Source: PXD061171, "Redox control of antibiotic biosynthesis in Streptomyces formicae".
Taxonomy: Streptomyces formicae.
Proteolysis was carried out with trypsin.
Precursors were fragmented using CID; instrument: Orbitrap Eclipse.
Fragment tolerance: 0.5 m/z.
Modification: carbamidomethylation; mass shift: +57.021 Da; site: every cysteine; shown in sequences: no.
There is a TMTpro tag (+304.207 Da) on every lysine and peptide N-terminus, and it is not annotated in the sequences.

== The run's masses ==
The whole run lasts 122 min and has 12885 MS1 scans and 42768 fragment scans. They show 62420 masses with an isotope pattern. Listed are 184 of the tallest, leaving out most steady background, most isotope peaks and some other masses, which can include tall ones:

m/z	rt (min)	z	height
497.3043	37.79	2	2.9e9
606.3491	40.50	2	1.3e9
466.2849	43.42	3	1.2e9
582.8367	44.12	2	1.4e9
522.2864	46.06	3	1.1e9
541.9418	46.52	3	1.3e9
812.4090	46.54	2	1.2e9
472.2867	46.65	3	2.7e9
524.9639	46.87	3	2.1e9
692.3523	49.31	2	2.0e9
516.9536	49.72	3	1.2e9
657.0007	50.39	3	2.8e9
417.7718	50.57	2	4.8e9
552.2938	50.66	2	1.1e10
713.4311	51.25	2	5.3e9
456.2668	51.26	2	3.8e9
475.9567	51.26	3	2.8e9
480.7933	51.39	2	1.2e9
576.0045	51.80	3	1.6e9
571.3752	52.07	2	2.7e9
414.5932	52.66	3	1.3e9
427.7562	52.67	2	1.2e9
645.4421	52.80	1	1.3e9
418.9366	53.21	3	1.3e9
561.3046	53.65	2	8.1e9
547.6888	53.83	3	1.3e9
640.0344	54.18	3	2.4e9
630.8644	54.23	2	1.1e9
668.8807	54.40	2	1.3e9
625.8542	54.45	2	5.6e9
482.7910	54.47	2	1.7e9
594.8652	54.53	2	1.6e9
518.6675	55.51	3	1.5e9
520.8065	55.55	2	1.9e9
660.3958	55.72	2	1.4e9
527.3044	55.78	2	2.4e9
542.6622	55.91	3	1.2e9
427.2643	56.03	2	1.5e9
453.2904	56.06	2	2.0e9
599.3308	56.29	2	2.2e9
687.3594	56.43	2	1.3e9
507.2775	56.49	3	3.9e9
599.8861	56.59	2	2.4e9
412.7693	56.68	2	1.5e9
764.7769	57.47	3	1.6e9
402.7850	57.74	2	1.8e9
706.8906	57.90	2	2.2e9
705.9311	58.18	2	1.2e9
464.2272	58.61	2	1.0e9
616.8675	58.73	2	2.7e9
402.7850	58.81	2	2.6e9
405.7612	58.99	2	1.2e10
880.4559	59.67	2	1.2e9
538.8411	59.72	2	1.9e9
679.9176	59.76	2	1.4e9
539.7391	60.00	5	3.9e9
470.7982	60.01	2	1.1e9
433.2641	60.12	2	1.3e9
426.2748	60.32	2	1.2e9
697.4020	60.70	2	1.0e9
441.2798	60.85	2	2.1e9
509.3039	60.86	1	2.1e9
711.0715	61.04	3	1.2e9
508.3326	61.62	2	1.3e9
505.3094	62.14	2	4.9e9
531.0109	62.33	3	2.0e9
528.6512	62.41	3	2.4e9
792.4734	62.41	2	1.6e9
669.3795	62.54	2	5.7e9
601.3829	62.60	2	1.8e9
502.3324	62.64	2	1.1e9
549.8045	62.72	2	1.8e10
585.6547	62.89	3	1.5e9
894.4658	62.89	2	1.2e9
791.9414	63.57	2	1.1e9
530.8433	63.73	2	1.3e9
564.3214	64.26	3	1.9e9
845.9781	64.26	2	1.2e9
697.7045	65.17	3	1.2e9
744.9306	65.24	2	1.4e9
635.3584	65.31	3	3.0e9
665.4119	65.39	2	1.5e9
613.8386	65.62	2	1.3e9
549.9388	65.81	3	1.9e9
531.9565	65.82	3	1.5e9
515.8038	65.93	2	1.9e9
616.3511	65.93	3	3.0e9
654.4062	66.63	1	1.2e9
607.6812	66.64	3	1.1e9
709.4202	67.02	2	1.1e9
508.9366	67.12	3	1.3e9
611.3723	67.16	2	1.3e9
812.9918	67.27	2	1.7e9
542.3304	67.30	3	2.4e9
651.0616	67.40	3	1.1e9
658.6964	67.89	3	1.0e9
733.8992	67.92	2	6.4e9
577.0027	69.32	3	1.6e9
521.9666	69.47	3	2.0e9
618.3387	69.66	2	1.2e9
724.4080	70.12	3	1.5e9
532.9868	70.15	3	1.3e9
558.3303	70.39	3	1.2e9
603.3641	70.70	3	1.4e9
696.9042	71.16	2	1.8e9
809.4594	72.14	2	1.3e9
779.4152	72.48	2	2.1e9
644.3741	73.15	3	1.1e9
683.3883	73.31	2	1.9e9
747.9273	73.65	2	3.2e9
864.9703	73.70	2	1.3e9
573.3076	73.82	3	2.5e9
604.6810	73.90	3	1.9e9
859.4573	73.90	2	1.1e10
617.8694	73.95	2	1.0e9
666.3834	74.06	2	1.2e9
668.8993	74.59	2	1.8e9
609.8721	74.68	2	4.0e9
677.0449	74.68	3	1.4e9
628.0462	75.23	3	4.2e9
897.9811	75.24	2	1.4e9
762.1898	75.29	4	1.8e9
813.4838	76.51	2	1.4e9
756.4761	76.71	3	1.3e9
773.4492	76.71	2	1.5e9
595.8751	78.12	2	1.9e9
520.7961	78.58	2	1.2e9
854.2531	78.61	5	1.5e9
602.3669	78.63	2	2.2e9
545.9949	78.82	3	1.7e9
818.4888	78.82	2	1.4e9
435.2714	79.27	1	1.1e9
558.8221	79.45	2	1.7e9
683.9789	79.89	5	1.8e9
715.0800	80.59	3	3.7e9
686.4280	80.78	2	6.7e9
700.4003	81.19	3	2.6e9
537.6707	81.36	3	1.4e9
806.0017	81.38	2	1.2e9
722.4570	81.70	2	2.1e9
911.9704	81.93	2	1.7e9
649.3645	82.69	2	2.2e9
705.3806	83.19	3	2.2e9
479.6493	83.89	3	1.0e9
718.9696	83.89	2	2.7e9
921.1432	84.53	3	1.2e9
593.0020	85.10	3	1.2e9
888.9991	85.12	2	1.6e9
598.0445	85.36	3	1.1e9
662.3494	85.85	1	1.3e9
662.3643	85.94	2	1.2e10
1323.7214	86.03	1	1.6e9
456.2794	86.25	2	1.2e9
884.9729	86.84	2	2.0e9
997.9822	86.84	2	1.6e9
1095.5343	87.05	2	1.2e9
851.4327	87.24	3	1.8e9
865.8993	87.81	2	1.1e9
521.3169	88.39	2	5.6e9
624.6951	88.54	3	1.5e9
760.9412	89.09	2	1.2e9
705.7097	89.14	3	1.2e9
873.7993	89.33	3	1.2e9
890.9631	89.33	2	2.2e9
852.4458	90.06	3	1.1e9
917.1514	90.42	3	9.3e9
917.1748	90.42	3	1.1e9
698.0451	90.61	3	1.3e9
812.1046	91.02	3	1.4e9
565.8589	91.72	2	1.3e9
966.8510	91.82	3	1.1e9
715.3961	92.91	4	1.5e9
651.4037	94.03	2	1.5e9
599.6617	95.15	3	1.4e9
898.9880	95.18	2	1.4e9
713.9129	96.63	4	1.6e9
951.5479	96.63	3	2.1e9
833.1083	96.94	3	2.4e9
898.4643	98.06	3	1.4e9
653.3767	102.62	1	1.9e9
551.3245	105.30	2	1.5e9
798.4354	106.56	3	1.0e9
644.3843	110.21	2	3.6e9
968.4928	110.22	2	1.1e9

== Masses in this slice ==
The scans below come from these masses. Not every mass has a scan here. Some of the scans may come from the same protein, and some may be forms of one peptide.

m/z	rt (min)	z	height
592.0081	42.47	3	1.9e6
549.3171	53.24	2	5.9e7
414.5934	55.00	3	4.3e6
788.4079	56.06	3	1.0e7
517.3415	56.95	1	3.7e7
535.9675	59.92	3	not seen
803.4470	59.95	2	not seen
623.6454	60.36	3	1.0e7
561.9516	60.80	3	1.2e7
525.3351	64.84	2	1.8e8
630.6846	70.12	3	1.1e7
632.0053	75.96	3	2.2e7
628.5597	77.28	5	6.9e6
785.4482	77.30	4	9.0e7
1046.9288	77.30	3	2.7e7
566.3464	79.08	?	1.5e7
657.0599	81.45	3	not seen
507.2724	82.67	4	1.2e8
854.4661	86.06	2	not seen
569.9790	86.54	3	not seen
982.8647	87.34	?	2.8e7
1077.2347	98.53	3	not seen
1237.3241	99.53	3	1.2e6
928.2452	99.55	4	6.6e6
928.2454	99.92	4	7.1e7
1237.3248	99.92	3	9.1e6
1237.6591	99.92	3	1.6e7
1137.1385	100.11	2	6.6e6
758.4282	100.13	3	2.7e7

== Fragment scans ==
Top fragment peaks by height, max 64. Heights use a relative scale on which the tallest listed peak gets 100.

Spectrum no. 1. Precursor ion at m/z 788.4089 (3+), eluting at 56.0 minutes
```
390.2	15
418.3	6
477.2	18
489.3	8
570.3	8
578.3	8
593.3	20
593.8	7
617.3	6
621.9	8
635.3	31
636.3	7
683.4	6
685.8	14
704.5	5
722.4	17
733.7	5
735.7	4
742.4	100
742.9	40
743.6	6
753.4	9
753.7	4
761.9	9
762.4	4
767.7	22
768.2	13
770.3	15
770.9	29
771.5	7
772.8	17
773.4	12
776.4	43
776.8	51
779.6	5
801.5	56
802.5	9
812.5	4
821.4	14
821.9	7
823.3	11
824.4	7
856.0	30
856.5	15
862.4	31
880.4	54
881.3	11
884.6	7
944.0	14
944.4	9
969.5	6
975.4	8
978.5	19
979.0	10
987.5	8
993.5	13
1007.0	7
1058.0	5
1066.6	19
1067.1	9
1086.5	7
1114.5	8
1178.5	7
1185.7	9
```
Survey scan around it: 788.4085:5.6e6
Putative peptide: LASGPAPSEAGQLGTSGTSGTGR
Estimated probability: 0.99
Lower-ranked matches: none found
From: Uncharacterized protein (KY5_3950, A0A291QBM5)
Fragment ions: 390.2 [y4], 477.2 [y5], 578.3 [y6], 635.3 [y7], 722.4 [y8], 823.3 [y9], 880.4 [y10], 993.5 [y11], 1178.5 [y13], 418.3 [b1], 489.3 [b2], 801.5 [b6], 1114.5 [b9], 1185.7 [b10], 621.9 [b11 2+], 685.8 [b12 2+], 742.4 [b13 2+], 770.9 [b14 2+], 821.4 [b15 2+], 944.0 [b18 2+], 987.5 [b19 2+], 1066.6 [b21 2+], 617.3 [y7-H2O], 862.4 [y10-H2O], 772.8 [y17-H2O 2+], 761.9 [b14-H2O 2+], 812.5 [b15-H2O 2+], 856.0 [b16-H2O 2+], 884.6 [b17-H2O 2+], 978.5 [b19-H2O 2+], 1007.0 [b20-H2O 2+], 636.3 [y7 M+1], 802.5 [b6 M+1], 824.4 [y9 M+1], 881.3 [y10 M+1]

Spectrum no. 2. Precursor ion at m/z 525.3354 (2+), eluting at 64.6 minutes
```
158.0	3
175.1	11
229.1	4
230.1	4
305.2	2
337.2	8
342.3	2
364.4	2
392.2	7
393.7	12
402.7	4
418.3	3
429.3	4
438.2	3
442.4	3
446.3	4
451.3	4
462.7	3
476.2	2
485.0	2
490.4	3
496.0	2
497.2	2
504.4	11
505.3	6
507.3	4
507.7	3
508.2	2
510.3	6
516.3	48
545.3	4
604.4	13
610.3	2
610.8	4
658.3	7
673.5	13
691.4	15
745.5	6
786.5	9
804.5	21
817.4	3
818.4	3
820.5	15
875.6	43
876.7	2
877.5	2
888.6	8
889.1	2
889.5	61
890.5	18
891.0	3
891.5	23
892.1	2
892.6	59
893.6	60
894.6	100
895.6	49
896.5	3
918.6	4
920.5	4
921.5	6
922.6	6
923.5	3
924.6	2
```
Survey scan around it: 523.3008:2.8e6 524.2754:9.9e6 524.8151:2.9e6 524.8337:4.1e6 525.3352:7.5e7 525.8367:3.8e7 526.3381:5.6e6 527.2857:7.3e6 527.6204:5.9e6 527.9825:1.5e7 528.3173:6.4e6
Putative peptide: SLVSLAR
Estimated probability: 0.99
Lower-ranked matches: none found
From: Xylose isomerase-like TIM barrel domain-containing protein (KY5_2900, A0A291Q8N4)
Fragment ions: 175.1 [y1], 446.3 [y4], 545.3 [y5], 658.3 [y6], 392.2 [b1], 505.3 [b2], 604.4 [b3], 691.4 [b4], 804.5 [b5], 875.6 [b6], 158.0 [y1-NH3], 229.1 [y2-NH3], 429.3 [y4-NH3], 673.5 [b4-H2O], 786.5 [b5-H2O], 516.3 [precursor-H2O 2+], 876.7 [b6 M+1]

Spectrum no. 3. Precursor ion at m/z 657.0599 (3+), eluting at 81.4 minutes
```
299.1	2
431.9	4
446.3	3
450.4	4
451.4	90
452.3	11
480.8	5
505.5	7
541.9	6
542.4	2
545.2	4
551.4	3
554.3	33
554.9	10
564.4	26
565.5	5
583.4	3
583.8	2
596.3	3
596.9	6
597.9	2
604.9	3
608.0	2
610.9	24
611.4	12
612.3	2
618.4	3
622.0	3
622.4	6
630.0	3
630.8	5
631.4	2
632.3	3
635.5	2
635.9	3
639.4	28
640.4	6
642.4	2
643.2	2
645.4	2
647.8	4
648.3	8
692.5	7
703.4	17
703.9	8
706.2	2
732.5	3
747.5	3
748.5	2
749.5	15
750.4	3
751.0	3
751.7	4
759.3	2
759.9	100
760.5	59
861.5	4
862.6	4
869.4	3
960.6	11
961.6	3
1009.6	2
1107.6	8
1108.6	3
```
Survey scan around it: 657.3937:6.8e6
Putative peptide: TVLENVM(ox)LGQIK
Estimated probability: 0.99
Lower-ranked matches: none found
From: ABC-type polar-amino-acid transporter (KY5_5910c, A0A291QH98)
Fragment ions: 451.4 [y1], 564.4 [y2], 692.5 [y3], 749.5 [y4], 862.6 [y5], 1009.6 [y6], 618.4 [b3], 747.5 [b4], 861.5 [b5], 960.6 [b6], 480.8 [b6 2+], 1107.6 [b7], 554.3 [b7 2+], 610.9 [b8 2+], 639.4 [b9 2+], 703.4 [b10 2+], 759.9 [b11 2+], 732.5 [y4-NH3], 452.3 [y1 M+1], 565.5 [y2 M+1], 750.4 [y4 M+1], 961.6 [b6 M+1]

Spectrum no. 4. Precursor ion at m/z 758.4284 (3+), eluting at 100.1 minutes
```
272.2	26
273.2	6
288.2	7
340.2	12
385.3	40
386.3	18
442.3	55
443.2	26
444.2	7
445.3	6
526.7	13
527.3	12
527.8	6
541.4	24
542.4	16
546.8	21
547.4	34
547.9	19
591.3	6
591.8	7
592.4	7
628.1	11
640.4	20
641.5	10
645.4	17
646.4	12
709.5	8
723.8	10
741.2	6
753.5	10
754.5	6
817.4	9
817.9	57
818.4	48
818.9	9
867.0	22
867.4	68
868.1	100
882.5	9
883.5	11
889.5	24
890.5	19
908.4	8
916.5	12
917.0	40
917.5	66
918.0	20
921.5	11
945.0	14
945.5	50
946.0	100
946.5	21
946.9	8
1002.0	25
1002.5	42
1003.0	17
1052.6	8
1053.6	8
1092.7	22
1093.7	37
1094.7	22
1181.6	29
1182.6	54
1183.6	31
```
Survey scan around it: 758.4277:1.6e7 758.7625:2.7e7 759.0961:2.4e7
Putative peptide: QLVDEYEPIEIVVGLPR
Estimated probability: 0.99
Lower-ranked matches: none found
From: Putative pre-16S rRNA nuclease (KY5_1282c, A0A291Q3G0)
Fragment ions: 272.2 [y2], 385.3 [y3], 442.3 [y4], 541.4 [y5], 640.4 [y6], 753.5 [y7], 882.5 [y8], 1092.7 [y10], 546.8 [y10 2+], 921.5 [y16 2+], 645.4 [b3], 889.5 [b5], 1052.6 [b6], 1181.6 [b7], 591.3 [b7 2+], 817.9 [b11 2+], 867.4 [b12 2+], 917.0 [b13 2+], 945.5 [b14 2+], 1002.0 [b15 2+], 641.5 [y6 M+1], 754.5 [y7 M+1]

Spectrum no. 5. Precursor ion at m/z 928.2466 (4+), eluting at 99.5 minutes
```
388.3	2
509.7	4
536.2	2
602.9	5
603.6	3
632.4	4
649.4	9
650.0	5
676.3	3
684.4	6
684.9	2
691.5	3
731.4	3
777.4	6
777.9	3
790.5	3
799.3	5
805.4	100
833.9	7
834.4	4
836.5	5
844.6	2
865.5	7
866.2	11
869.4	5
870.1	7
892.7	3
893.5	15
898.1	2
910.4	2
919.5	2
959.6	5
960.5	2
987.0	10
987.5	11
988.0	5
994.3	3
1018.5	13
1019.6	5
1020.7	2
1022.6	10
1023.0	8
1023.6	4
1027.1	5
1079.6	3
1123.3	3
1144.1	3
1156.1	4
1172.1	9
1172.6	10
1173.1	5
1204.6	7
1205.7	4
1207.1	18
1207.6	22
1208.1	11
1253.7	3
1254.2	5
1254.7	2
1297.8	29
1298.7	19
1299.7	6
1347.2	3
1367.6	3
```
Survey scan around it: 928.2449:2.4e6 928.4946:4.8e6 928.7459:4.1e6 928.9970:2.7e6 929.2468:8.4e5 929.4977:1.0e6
Putative peptide: DDGVVEVWYGELADQKPQIDLVTDAVAR
Estimated probability: 0.99
Lower-ranked matches: none found
From: Ferric nitrobindin-like protein (KY5_3785c, A0A291QBG2)
Fragment ions: 632.4 [y6], 731.4 [y7], 844.6 [y8], 959.6 [y9], 1297.8 [y12], 649.4 [y12 2+], 987.5 [y15 2+], 1022.6 [y16 2+], 1172.6 [y19 2+], 1253.7 [y20 2+], 691.5 [b4], 790.5 [b5], 919.5 [b6], 1018.5 [b7], 1204.6 [b8], 1367.6 [b9], 1207.6 [b16 2+], 805.4 [b16 3+], 960.5 [y9 M+1], 1019.6 [b7 M+1], 1205.7 [b8 M+1], 1298.7 [y12 M+1]

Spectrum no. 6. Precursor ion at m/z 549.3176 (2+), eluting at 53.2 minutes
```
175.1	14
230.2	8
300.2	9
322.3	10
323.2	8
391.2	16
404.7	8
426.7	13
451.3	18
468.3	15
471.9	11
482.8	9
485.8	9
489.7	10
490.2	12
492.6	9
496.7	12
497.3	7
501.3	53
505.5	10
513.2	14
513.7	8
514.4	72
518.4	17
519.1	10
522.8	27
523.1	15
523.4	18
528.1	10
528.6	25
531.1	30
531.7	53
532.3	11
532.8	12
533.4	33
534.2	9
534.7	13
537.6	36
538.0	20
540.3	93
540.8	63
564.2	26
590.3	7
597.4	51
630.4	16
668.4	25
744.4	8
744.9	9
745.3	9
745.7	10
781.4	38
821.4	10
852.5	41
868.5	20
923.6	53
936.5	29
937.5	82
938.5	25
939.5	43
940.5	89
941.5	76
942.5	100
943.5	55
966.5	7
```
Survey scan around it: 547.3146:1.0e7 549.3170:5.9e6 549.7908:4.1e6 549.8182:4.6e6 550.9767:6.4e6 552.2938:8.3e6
Putative peptide: YEALAAR
Estimated probability: 0.80
Lower-ranked matches: YEAIAAR (confidence 0.15)
Mass alone cannot separate the I and L versions.
From: Uncharacterized protein (KY5_3950, A0A291QBM5)
Fragment ions for the leading candidate: 175.1 [y1], 501.3 [y5], 630.4 [y6], 468.3 [b1], 597.4 [b2], 668.4 [b3], 781.4 [b4], 852.5 [b5], 923.6 [b6], 300.2 [y3-NH3], 540.3 [precursor-H2O 2+]

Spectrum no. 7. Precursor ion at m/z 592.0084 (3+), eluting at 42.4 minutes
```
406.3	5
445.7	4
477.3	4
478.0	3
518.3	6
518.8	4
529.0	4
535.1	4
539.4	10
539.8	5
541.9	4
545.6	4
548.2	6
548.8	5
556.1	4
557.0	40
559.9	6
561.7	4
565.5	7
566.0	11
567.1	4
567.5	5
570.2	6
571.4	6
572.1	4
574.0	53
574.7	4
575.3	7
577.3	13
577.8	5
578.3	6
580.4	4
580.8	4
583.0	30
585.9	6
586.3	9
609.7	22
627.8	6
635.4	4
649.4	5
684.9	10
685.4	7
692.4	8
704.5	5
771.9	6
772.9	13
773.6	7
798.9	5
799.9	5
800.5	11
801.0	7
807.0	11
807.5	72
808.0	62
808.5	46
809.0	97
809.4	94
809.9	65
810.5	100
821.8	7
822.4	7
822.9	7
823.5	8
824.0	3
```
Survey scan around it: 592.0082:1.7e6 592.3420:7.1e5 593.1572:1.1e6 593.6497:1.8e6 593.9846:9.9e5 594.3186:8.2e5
Putative peptide: TAASGPYTGGKR
Estimated probability: 0.90
Lower-ranked matches: none found
From: Ferric nitrobindin-like protein (KY5_3785c, A0A291QBG2)
Fragment ions: 822.4 [y5], 684.9 [y11 2+], 406.3 [b1], 477.3 [b2], 635.4 [b4], 692.4 [b5], 800.5 [b11 2+], 586.3 [precursor-H2O 3+]

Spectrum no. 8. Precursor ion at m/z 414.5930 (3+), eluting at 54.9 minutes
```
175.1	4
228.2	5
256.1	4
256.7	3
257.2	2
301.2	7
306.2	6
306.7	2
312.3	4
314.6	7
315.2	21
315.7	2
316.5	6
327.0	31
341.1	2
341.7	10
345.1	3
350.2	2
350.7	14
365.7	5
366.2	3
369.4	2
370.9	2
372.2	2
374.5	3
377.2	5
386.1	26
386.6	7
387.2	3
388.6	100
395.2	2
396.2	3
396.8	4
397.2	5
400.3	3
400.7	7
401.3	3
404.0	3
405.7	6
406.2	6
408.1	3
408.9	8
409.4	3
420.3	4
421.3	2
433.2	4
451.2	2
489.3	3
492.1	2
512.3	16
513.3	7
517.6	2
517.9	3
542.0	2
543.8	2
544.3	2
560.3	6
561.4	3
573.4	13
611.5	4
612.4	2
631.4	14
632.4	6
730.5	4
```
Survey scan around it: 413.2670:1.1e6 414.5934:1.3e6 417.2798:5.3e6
Putative peptide: LAAAVVTHR
Estimated probability: 0.99
Lower-ranked matches: none found
From: Nudix hydrolase family protein (KY5_6356, A0A291QIR2)
Fragment ions: 175.1 [y1], 312.3 [y2], 512.3 [y4], 611.5 [y5], 341.7 [y6 2+], 489.3 [b2], 560.3 [b3], 631.4 [b4], 730.5 [b5], 513.3 [y4 M+1], 632.4 [b4 M+1]

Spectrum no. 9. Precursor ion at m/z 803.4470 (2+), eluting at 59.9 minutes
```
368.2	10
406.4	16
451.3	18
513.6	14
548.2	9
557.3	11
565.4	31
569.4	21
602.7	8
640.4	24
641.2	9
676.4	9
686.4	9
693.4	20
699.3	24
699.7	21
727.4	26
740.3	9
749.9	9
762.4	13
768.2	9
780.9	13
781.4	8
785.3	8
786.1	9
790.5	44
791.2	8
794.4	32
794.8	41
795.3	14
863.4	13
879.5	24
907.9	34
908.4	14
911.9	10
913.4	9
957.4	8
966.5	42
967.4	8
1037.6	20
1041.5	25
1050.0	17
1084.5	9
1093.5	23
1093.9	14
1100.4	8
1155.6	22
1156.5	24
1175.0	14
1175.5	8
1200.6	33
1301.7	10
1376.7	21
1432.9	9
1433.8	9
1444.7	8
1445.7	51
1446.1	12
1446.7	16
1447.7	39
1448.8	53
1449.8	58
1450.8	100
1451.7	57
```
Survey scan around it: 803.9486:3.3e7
Putative peptide: TYASWQNK
Estimated probability: 0.99
Lower-ranked matches: none found
From: Luciferase-like domain-containing protein (KY5_5762c, A0A291QG57)
Fragment ions: 451.3 [y1], 565.4 [y2], 693.4 [y3], 879.5 [y4], 966.5 [y5], 1037.6 [y6], 1200.6 [y7], 406.4 [b1], 569.4 [b2], 640.4 [b3], 727.4 [b4], 913.4 [b5], 1041.5 [b6], 1155.6 [b7], 676.4 [y3-NH3], 794.8 [precursor-H2O 2+], 641.2 [b3 M+1], 967.4 [y5 M+1]

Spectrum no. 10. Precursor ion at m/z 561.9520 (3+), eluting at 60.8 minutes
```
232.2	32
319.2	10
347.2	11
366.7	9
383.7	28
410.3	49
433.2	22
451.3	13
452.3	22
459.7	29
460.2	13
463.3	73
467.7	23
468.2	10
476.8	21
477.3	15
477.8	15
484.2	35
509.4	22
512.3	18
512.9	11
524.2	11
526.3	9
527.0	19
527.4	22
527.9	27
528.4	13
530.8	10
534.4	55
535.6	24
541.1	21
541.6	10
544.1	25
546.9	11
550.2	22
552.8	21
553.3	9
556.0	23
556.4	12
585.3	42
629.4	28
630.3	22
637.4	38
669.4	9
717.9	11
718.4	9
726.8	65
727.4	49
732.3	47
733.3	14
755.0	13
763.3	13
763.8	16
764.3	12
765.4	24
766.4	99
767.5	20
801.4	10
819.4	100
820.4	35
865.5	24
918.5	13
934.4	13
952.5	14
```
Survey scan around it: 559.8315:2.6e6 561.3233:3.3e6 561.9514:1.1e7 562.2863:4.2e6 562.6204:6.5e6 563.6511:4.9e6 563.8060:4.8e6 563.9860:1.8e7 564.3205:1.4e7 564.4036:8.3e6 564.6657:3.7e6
Putative peptide: FGQEVSFTHDGR
Estimated probability: 0.99
Lower-ranked matches: none found
From: Ferric nitrobindin-like protein (KY5_3785c, A0A291QBG2)
Fragment ions: 232.2 [y2], 347.2 [y3], 484.2 [y4], 585.3 [y5], 732.3 [y6], 366.7 [y6 2+], 819.4 [y7], 410.3 [y7 2+], 918.5 [y8], 459.7 [y8 2+], 524.2 [y9 2+], 452.3 [b1], 509.4 [b2], 637.4 [b3], 766.4 [b4], 865.5 [b5], 952.5 [b6], 476.8 [b6 2+], 669.4 [b9 2+], 726.8 [b10 2+], 733.3 [y6 M+1], 767.5 [b4 M+1], 820.4 [y7 M+1]

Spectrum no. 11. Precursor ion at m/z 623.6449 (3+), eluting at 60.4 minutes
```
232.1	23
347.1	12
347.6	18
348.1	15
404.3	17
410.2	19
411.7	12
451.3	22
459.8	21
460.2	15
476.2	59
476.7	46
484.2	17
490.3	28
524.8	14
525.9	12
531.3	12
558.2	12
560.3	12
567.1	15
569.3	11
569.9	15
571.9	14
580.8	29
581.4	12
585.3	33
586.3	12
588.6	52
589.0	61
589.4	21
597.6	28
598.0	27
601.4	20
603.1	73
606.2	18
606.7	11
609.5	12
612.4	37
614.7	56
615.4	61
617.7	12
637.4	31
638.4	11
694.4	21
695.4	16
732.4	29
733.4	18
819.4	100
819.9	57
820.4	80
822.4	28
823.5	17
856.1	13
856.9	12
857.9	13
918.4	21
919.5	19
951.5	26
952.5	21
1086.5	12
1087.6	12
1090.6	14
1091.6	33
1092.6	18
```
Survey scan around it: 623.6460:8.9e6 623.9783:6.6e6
Compared with scan 10, the neutral mass is about 185.08 Da heavier. The peaks in common include scan 10's y2, y3, y4, y5, y6, y7 2+, y8 and y8 2+. Moved by the same mass, divided by the ion's charge: scan 10's b1 to 637.4 (b3 here), b2 to 694.4 (b4 here), b3 to 822.4 (b5 here), b4 to 951.5 (b6 here), b6 2+ to 569.3 (b8 2+ here).
Putative peptide: ANFGQEVSFTHDGR
Estimated probability: 0.99
Lower-ranked matches: none found
From: Ferric nitrobindin-like protein (KY5_3785c, A0A291QBG2)
Fragment ions: 232.1 [y2], 347.1 [y3], 484.2 [y4], 585.3 [y5], 732.4 [y6], 410.2 [y7 2+], 918.4 [y8], 459.8 [y8 2+], 588.6 [y10 2+], 490.3 [b2], 637.4 [b3], 694.4 [b4], 822.4 [b5], 951.5 [b6], 476.2 [b6 2+], 569.3 [b8 2+], 819.9 [b12 2+], 560.3 [b8-H2O 2+], 609.5 [a3], 411.7 [y11 3+ or b5 2+], 617.7 [precursor-H2O 3+], 586.3 [y5 M+1], 638.4 [b3 M+1], 733.4 [y6 M+1], 823.5 [b5 M+1]

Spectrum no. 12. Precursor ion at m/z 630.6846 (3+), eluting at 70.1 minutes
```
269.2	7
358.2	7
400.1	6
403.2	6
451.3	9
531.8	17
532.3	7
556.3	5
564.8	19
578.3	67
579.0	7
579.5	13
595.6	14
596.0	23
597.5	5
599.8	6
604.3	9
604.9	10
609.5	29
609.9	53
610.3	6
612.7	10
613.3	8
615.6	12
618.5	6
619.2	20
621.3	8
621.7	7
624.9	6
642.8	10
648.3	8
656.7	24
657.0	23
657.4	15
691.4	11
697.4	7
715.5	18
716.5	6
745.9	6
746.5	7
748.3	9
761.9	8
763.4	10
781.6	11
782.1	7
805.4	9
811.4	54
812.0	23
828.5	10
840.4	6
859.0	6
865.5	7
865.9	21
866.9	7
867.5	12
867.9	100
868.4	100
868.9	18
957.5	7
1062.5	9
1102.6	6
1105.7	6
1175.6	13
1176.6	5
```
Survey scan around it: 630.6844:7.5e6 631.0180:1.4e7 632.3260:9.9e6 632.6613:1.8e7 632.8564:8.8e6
Putative peptide: ASDLGGQELHPLVLH
Estimated probability: 0.99
Lower-ranked matches: none found
From: Uncharacterized protein (KY5_3950, A0A291QBM5)
Fragment ions: 269.2 [y2], 715.5 [y6], 358.2 [y6 2+], 828.5 [y7], 957.5 [y8], 691.4 [b4], 748.3 [b5], 805.4 [b6], 1062.5 [b8], 531.8 [b8 2+], 1175.6 [b9], 761.9 [b12 2+], 811.4 [b13 2+], 868.4 [b14 2+], 697.4 [y6-H2O], 578.3 [y5 or b3], 656.7 [y12 2+ or b10 2+], 624.9 [precursor-H2O 3+], 716.5 [y6 M+1], 1176.6 [b9 M+1]

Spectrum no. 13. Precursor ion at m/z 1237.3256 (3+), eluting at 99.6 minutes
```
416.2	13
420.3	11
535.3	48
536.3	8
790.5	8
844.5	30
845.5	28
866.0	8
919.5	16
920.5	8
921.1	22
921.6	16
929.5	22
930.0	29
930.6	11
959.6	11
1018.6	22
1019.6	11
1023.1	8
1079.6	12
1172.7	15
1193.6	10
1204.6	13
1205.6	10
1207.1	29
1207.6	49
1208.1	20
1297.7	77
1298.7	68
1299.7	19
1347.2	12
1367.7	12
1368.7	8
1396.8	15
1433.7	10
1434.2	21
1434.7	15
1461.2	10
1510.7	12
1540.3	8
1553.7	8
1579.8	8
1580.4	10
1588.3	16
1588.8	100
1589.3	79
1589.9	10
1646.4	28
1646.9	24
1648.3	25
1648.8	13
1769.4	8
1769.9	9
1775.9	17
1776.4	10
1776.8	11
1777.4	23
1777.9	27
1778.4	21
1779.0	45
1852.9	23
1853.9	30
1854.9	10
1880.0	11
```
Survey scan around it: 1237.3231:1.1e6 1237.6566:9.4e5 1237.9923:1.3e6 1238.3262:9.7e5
Same neutral mass as scan 5, in a different charge state and at about the same time. The peaks in common include that scan's b6, b7, b8, b9, b16 2+, y8, y9 and y12.
Putative peptide: DDGVVEVWYGELADQKPQIDLVTDAVAR
Estimated probability: 0.99
Lower-ranked matches: none found
From: Ferric nitrobindin-like protein (KY5_3785c, A0A291QBG2)
Fragment ions: 416.2 [y4], 844.5 [y8], 959.6 [y9], 1297.7 [y12], 866.0 [y13 2+], 930.0 [y14 2+], 1347.2 [y21 2+], 1461.2 [y23 2+], 1510.7 [y24 2+], 1588.8 [y26 2+], 1646.4 [y27 2+], 420.3 [b1], 535.3 [b2], 790.5 [b5], 919.5 [b6], 1018.6 [b7], 1204.6 [b8], 1367.7 [b9], 1553.7 [b11], 1852.9 [b14], 1207.6 [b16 2+], 1433.7 [b20 2+], 1540.3 [b22 2+], 1648.3 [b24 2+], 1648.8 [b12-H2O], 536.3 [b2 M+1], 920.5 [b6 M+1], 1019.6 [b7 M+1], 1205.6 [b8 M+1], 1298.7 [y12 M+1], 1368.7 [b9 M+1], 1853.9 [b14 M+1]

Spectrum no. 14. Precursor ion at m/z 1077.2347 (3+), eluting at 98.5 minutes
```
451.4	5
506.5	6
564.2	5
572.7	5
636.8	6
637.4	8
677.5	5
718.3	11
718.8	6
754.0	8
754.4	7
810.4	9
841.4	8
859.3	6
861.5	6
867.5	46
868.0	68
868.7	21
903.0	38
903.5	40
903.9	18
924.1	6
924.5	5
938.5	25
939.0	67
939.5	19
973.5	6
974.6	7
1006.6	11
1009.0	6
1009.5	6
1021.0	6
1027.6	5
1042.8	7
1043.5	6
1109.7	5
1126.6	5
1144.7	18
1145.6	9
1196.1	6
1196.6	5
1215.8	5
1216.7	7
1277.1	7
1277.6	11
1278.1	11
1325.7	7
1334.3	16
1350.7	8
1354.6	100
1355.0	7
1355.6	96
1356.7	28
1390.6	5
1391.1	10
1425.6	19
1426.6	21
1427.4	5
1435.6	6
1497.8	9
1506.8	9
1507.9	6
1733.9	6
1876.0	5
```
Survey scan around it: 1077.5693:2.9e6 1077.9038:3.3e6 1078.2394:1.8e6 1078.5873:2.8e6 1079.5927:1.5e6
Putative peptide: SAGVEILGIAGYAQVAAPGDDEPVLDEIR
Estimated probability: 0.90
Lower-ranked matches: none found
From: Xylose isomerase-like TIM barrel domain-containing protein (KY5_2900, A0A291Q8N4)
Fragment ions: 841.4 [y7], 1354.6 [y12], 1425.6 [y13], 1043.5 [y20 2+], 861.5 [b6], 974.6 [b7], 1144.7 [b9], 1215.8 [b10], 1435.6 [b12], 718.3 [b12 2+], 1506.8 [b13], 1733.9 [b15], 868.0 [b15 2+], 903.5 [b16 2+], 1876.0 [b17], 939.0 [b17 2+], 1126.6 [b9-H2O], 1006.6 [b19-H2O 2+], 1145.6 [b9 M+1], 1426.6 [y13 M+1], 1507.9 [b13 M+1]

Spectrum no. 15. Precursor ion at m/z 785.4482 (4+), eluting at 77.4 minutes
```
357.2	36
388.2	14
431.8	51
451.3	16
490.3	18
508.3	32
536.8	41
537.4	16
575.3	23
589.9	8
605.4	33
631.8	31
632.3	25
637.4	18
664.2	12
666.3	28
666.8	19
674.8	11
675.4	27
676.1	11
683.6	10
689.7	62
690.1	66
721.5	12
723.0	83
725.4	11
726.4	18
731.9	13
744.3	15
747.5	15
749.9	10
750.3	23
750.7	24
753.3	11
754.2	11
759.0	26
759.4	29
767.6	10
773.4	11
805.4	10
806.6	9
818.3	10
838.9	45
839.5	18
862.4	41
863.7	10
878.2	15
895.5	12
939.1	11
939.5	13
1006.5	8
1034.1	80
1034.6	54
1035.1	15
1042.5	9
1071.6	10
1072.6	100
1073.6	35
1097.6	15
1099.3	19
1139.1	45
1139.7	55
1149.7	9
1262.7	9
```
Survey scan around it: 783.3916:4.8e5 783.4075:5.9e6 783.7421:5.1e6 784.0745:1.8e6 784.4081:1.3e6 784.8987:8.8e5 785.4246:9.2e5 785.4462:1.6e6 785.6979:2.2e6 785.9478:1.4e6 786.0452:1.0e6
Putative peptide: LETVESGEISIDGKPLPQEGK
Estimated probability: 0.99
Lower-ranked matches: none found
From: ABC-type polar-amino-acid transporter (KY5_5910c, A0A291QH98)
Fragment ions: 451.3 [y1], 508.3 [y2], 637.4 [y3], 862.4 [y5], 431.8 [y5 2+], 1072.6 [y7], 536.8 [y7 2+], 838.9 [y10 2+], 895.5 [y11 2+], 939.5 [y12 2+], 664.2 [y13 3+], 726.4 [y15 3+], 747.5 [b4], 1149.7 [b8], 1262.7 [b9], 675.4 [b10 2+], 731.9 [b11 2+], 818.3 [b13 2+], 1034.1 [b14 2+], 1139.1 [b16 2+], 490.3 [y2-H2O], 723.0 [b11-H2O 2+], 1073.6 [y7 M+1]

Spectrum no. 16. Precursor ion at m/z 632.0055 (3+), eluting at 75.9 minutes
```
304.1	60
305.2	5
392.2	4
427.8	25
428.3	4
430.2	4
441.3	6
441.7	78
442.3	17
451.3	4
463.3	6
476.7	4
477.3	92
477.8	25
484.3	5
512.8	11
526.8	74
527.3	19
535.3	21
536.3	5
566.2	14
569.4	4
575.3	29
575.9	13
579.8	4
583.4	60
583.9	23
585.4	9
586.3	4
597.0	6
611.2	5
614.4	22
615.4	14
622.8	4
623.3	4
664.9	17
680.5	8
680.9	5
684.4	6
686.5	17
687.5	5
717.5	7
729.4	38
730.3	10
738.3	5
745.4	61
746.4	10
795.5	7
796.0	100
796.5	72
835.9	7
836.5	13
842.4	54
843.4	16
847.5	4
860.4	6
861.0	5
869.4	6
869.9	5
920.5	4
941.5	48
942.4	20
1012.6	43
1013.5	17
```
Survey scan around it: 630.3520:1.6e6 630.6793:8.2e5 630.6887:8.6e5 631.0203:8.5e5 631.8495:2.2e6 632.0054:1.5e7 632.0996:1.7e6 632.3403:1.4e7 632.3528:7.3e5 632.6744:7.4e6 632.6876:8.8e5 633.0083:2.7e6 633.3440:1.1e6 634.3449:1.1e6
Putative peptide: TEPLHAVIYFDER
Estimated probability: 0.99
Lower-ranked matches: none found
From: SalK (KY5_6336c, A0A291QIP6)
Fragment ions: 304.1 [y2], 566.2 [y4], 729.4 [y5], 842.4 [y6], 941.5 [y7], 1012.6 [y8], 575.3 [y9 2+], 680.5 [y11 2+], 535.3 [b2], 745.4 [b4], 441.7 [b5 2+], 477.3 [b6 2+], 526.8 [b7 2+], 583.4 [b8 2+], 664.9 [b9 2+], 738.3 [b10 2+], 796.0 [b11 2+], 860.4 [b12 2+], 614.4 [b3-H2O], 717.5 [a4], 536.3 [b2 M+1], 730.3 [y5 M+1], 746.4 [b4 M+1], 843.4 [y6 M+1], 942.4 [y7 M+1], 1013.5 [y8 M+1]

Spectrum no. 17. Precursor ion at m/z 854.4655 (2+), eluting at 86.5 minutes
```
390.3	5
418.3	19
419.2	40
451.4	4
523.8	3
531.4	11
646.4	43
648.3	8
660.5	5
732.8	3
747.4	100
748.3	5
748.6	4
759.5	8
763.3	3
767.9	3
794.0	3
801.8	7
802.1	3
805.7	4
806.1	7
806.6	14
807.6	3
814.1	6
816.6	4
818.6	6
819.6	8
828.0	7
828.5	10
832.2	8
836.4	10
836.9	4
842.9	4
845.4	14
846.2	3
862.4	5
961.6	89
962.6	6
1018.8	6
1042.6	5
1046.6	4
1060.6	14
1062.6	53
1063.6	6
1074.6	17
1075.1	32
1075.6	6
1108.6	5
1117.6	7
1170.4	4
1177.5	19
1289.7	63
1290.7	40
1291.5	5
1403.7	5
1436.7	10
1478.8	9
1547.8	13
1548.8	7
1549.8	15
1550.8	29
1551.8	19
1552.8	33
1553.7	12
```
Putative peptide: LLDTVDVGGDFPR
Estimated probability: 0.99
Lower-ranked matches: none found
From: 3-carboxymuconate cyclase (KY5_7795c, A0A291QMX2)
Fragment ions: 419.2 [y3], 648.3 [y6], 862.4 [y8], 1062.6 [y10], 1177.5 [y11], 1290.7 [y12], 418.3 [b1], 531.4 [b2], 646.4 [b3], 1060.6 [b7], 1117.6 [b8], 1289.7 [b10], 1436.7 [b11], 828.5 [b5-H2O], 1042.6 [b7-H2O], 390.3 [a1], 818.6 [a5], 747.4 [y7 or b4], 961.6 [b6 or y9], 1063.6 [y10 M+1], 1291.5 [y12 M+1]

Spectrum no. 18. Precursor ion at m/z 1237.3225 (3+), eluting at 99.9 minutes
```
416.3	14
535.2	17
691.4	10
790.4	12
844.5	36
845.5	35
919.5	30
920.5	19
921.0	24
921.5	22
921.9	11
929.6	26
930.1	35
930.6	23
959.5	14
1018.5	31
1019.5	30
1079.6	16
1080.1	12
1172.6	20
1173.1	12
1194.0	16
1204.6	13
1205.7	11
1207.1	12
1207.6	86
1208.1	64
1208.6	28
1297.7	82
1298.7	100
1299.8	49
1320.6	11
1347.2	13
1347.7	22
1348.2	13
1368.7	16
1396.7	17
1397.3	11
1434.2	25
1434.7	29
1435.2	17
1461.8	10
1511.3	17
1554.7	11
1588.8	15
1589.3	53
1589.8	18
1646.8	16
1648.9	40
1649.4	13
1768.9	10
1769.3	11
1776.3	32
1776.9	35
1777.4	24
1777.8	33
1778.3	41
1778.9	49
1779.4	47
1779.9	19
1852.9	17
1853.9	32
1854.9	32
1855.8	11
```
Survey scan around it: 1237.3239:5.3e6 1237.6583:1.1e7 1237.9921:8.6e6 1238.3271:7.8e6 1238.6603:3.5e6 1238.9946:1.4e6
The same precursor as scan 13 and at about the same time. Recurring here: that scan's b16 2+, b20 2+, y4, y8, y9, y12, y14 2+ and y26 2+.
Putative peptide: DDGVVEVWYGELADQKPQIDLVTDAVAR
Estimated probability: 0.99
Lower-ranked matches: none found
From: Ferric nitrobindin-like protein (KY5_3785c, A0A291QBG2)
Fragment ions: 416.3 [y4], 844.5 [y8], 959.5 [y9], 1297.7 [y12], 929.6 [y14 2+], 1079.6 [y17 2+], 1172.6 [y19 2+], 1588.8 [y26 2+], 535.2 [b2], 691.4 [b4], 790.4 [b5], 919.5 [b6], 1018.5 [b7], 1204.6 [b8], 1852.9 [b14], 1207.6 [b16 2+], 1434.2 [b20 2+], 1768.9 [b27 2+], 1648.9 [b12-H2O], 1396.7 [y22 2+ or a10], 920.5 [b6 M+1], 1205.7 [b8 M+1]

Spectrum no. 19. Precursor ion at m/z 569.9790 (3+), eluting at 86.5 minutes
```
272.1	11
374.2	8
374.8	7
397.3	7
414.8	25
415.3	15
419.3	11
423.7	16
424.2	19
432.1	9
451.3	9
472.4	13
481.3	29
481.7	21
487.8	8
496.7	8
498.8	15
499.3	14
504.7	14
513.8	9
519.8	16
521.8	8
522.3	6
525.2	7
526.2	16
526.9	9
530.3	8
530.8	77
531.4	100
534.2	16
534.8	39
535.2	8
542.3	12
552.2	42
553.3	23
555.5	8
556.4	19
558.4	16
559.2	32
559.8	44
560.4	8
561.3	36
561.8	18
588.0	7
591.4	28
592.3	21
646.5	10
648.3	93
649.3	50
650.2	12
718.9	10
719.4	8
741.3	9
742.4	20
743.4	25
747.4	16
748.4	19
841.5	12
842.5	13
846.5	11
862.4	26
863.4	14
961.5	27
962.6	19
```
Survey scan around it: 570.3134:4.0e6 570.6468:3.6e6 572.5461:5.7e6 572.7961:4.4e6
Same neutral mass as scan 17, in a different charge state and at about the same time. Shared peaks include scan 17's b2, b3, y3, y6 and y8.
Putative peptide: LLDTVDVGGDFPR
Estimated probability: 0.99
Lower-ranked matches: none found
From: 3-carboxymuconate cyclase (KY5_7795c, A0A291QMX2)
Fragment ions: 272.1 [y2], 419.3 [y3], 534.2 [y4], 591.4 [y5], 648.3 [y6], 862.4 [y8], 531.4 [b2], 646.5 [b3], 846.5 [b5], 530.8 [b7 2+], 559.8 [b8 2+], 588.0 [b9 2+], 718.9 [b11 2+], 472.4 [b6-H2O 2+ or y9-H2O 2+], 481.3 [y9 2+ or b6 2+], 747.4 [y7 or b4], 961.5 [y9 or b6], 649.3 [y6 M+1], 863.4 [y8 M+1]

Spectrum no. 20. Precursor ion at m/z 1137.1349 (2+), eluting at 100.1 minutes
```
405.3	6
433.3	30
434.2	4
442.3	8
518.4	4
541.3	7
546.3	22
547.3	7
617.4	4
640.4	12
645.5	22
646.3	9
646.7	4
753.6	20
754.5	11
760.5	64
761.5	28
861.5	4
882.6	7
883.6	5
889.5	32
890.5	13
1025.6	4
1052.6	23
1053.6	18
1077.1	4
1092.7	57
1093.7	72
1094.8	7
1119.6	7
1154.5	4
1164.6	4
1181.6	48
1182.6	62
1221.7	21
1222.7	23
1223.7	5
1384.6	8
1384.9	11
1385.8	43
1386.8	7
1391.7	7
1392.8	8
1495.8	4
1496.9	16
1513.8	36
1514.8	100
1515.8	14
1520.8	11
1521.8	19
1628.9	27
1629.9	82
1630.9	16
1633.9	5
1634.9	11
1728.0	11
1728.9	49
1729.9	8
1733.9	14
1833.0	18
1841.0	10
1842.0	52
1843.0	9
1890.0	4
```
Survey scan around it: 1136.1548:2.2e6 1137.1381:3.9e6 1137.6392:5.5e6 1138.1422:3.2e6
The same neutral mass as scan 4, at another charge and at about the same time. Recurring here: that scan's b6, b7, y4, y5, y6, y7, y8 and y10.
Putative peptide: QLVDEYEPIEIVVGLPR
Estimated probability: 0.99
Lower-ranked matches: none found
From: Putative pre-16S rRNA nuclease (KY5_1282c, A0A291Q3G0)
Fragment ions: 442.3 [y4], 541.3 [y5], 640.4 [y6], 753.6 [y7], 882.6 [y8], 1092.7 [y10], 1221.7 [y11], 1384.9 [y12], 1513.8 [y13], 1628.9 [y14], 1728.0 [y15], 1841.0 [y16], 433.3 [b1], 546.3 [b2], 645.5 [b3], 760.5 [b4], 889.5 [b5], 1052.6 [b6], 1181.6 [b7], 1391.7 [b9], 1520.8 [b10], 1633.9 [b11], 1495.8 [y13-H2O], 1496.9 [y13-NH3], 1164.6 [b7-NH3], 405.3 [a1], 518.4 [a2], 617.4 [a3], 861.5 [a5], 434.2 [b1 M+1], 547.3 [b2 M+1], 646.3 [b3 M+1], 754.5 [y7 M+1], 761.5 [b4 M+1], 890.5 [b5 M+1], 1053.6 [b6 M+1]

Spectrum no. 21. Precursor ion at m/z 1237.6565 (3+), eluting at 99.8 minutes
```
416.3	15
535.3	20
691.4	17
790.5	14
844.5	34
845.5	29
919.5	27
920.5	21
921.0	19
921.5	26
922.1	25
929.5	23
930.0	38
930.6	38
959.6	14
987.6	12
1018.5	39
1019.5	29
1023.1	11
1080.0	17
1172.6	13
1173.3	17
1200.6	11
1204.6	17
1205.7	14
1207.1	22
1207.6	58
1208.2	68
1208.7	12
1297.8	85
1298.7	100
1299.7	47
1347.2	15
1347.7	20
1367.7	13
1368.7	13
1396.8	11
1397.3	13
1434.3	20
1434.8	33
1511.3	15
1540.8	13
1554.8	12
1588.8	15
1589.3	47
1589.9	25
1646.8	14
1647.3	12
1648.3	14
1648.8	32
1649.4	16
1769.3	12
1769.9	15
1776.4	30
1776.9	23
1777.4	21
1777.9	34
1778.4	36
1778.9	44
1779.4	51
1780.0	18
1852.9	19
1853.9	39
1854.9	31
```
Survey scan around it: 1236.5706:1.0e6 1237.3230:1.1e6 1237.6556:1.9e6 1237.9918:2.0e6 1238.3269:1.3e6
Compared with scan 5, the neutral mass is about 0.99 Da heavier. Shared peaks include that scan's b8, b9, b16 2+, y8, y9, y12, y15 2+ and y19 2+.
Putative peptide: DDGVVEVWYGELADQ(deam)KPQIDLVTDAVAR
Estimated probability: 0.85
Lower-ranked matches: DDGVVEVWYGELADQKPQ(deam)IDLVTDAVAR (confidence 0.10)
These differ only in where the modification sits.
From: Ferric nitrobindin-like protein (KY5_3785c, A0A291QBG2)
Fragment ions for the leading candidate: 416.3 [y4], 844.5 [y8], 959.6 [y9], 1200.6 [y11], 1297.8 [y12], 930.0 [y14 2+], 987.6 [y15 2+], 1023.1 [y16 2+], 1080.0 [y17 2+], 1172.6 [y19 2+], 1347.2 [y21 2+], 1511.3 [y24 2+], 1589.3 [y26 2+], 1646.8 [y27 2+], 535.3 [b2], 691.4 [b4], 790.5 [b5], 919.5 [b6], 1018.5 [b7], 1204.6 [b8], 1367.7 [b9], 1852.9 [b14], 1207.6 [b16 2+], 1434.3 [b20 2+], 1648.3 [b24 2+], 1769.3 [b27 2+], 1396.8 [y22 2+ or a10], 920.5 [b6 M+1], 1019.5 [b7 M+1], 1205.7 [b8 M+1]

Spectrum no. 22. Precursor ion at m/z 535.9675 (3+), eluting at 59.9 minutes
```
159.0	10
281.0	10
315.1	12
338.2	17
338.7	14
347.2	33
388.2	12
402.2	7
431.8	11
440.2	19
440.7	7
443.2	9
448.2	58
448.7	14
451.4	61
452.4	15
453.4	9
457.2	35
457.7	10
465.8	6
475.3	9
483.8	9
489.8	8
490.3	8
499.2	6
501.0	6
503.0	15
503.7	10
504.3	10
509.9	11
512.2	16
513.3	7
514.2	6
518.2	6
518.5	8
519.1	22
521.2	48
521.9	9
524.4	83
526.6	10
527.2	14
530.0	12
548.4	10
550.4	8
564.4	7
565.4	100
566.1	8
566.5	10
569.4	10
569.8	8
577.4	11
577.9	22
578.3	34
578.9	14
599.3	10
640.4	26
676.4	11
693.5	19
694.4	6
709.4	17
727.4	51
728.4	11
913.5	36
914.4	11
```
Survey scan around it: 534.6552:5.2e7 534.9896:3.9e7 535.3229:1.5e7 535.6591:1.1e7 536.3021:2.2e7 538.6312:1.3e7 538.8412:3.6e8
Same neutral mass as scan 9, at another charge and at about the same time. The peaks in common include scan 9's b2, b3, b4, b5, y1, y2 and y3.
Putative peptide: TYASWQNK
Estimated probability: 0.99
Lower-ranked matches: none found
From: Luciferase-like domain-containing protein (KY5_5762c, A0A291QG57)
Fragment ions: 451.4 [y1], 565.4 [y2], 693.5 [y3], 347.2 [y3 2+], 440.2 [y4 2+], 483.8 [y5 2+], 569.4 [b2], 640.4 [b3], 727.4 [b4], 913.5 [b5], 457.2 [b5 2+], 521.2 [b6 2+], 578.3 [b7 2+], 548.4 [y2-NH3], 709.4 [b4-H2O], 448.2 [b5-H2O 2+], 530.0 [precursor-H2O 3+], 159.0 [imm. W], 452.4 [y1 M+1], 694.4 [y3 M+1], 728.4 [b4 M+1], 914.4 [b5 M+1]

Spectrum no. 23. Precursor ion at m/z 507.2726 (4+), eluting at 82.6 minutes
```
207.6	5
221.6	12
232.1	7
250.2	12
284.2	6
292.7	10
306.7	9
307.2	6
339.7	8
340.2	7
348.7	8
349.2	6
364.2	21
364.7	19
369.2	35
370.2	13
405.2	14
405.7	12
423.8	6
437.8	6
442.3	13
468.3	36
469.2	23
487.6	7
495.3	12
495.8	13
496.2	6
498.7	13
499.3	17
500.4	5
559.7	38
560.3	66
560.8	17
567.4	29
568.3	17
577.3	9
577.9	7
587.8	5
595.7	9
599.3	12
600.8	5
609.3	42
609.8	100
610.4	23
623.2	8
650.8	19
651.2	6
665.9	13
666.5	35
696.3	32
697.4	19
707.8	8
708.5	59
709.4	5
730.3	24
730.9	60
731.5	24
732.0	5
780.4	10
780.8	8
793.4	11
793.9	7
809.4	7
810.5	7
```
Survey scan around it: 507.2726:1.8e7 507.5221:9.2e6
Putative peptide: HGLDFDEVIEVVHGR
Estimated probability: 0.99
Lower-ranked matches: none found
From: Phosphatase YfbT (KY5_2413c, A0A291Q6T2)
Fragment ions: 232.1 [y2], 369.2 [y3], 468.3 [y4], 567.4 [y5], 284.2 [y5 2+], 696.3 [y6], 348.7 [y6 2+], 809.4 [y7], 405.2 [y7 2+], 577.3 [y10 2+], 707.8 [y12 2+], 442.3 [b1], 221.6 [b1 2+], 499.3 [b2], 250.2 [b2 2+], 306.7 [b3 2+], 364.2 [b4 2+], 437.8 [b5 2+], 495.3 [b6 2+], 560.3 [b7 2+], 609.8 [b8 2+], 665.9 [b9 2+], 730.3 [b10 2+], 780.4 [b11 2+], 370.2 [y3 M+1], 500.4 [b2 M+1]

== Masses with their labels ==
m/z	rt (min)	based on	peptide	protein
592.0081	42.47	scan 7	TAASGPYTGGKR	Ferric nitrobindin-like protein (A0A291QBG2)
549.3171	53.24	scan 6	YEALAAR (I or L uncertain)	Uncharacterized protein (A0A291QBM5)
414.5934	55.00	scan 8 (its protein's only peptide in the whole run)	LAAAVVTHR	Nudix hydrolase family protein (A0A291QIR2) (rests on one peptide)
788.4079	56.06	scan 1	LASGPAPSEAGQLGTSGTSGTGR	Uncharacterized protein (A0A291QBM5)
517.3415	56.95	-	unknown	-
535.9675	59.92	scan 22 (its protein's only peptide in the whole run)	TYASWQNK	Luciferase-like domain-containing protein (A0A291QG57) (rests on one peptide)
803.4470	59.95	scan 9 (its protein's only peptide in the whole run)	TYASWQNK	Luciferase-like domain-containing protein (A0A291QG57) (rests on one peptide)
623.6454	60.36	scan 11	ANFGQEVSFTHDGR	Ferric nitrobindin-like protein (A0A291QBG2)
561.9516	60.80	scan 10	FGQEVSFTHDGR	Ferric nitrobindin-like protein (A0A291QBG2)
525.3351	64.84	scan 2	SLVSLAR	Xylose isomerase-like TIM barrel domain-containing protein (A0A291Q8N4)
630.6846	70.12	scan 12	ASDLGGQELHPLVLH	Uncharacterized protein (A0A291QBM5)
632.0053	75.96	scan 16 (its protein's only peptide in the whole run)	TEPLHAVIYFDER	SalK (A0A291QIP6) (rests on one peptide)
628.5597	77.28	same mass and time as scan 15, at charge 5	LETVESGEISIDGKPLPQEGK	ABC-type polar-amino-acid transporter (A0A291QH98)
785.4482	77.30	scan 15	LETVESGEISIDGKPLPQEGK	ABC-type polar-amino-acid transporter (A0A291QH98)
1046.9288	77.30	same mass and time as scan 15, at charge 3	LETVESGEISIDGKPLPQEGK	ABC-type polar-amino-acid transporter (A0A291QH98)
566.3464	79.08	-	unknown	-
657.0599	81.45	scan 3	TVLENVM(ox)LGQIK	ABC-type polar-amino-acid transporter (A0A291QH98)
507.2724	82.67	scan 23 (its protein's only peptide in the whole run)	HGLDFDEVIEVVHGR	Phosphatase YfbT (A0A291Q6T2) (rests on one peptide)
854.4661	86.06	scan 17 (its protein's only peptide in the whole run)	LLDTVDVGGDFPR	3-carboxymuconate cyclase (A0A291QMX2) (rests on one peptide)
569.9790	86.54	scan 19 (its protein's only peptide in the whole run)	LLDTVDVGGDFPR	3-carboxymuconate cyclase (A0A291QMX2) (rests on one peptide)
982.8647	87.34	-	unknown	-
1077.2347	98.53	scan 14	SAGVEILGIAGYAQVAAPGDDEPVLDEIR	Xylose isomerase-like TIM barrel domain-containing protein (A0A291Q8N4)
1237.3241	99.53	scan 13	DDGVVEVWYGELADQKPQIDLVTDAVAR	Ferric nitrobindin-like protein (A0A291QBG2)
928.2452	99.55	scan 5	DDGVVEVWYGELADQKPQIDLVTDAVAR	Ferric nitrobindin-like protein (A0A291QBG2)
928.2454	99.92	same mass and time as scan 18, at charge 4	DDGVVEVWYGELADQKPQIDLVTDAVAR	Ferric nitrobindin-like protein (A0A291QBG2)
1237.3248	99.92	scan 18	DDGVVEVWYGELADQKPQIDLVTDAVAR	Ferric nitrobindin-like protein (A0A291QBG2)
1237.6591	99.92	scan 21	DDGVVEVWYGELADQ(deam)KPQIDLVTDAVAR (site uncertain)	Ferric nitrobindin-like protein (A0A291QBG2)
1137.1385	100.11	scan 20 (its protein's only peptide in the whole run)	QLVDEYEPIEIVVGLPR	Putative pre-16S rRNA nuclease (A0A291Q3G0) (rests on one peptide)
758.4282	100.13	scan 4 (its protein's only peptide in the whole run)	QLVDEYEPIEIVVGLPR	Putative pre-16S rRNA nuclease (A0A291Q3G0) (rests on one peptide)

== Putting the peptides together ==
- Scans 1, 6 and 12: 3 peptides of Uncharacterized protein (KY5_3950, A0A291QBM5). These scans cover residues 184-198, 335-341 and 750-772 of its 1373 residues.
- Scans 2 and 14: 2 peptides of Xylose isomerase-like TIM barrel domain-containing protein (KY5_2900, A0A291Q8N4). These scans cover residues 58-93 of its 266 residues.
- Scans 3 and 15: 2 peptides of ABC-type polar-amino-acid transporter (KY5_5910c, A0A291QH98). These scans cover residues 67-87 and 110-121 of its 259 residues.
- Scans 5, 7, 10, 11, 13, 18 and 21: 4 peptides of Ferric nitrobindin-like protein (KY5_3785c, A0A291QBG2). These scans cover residues 36-49 and 93-132 of its 190 residues.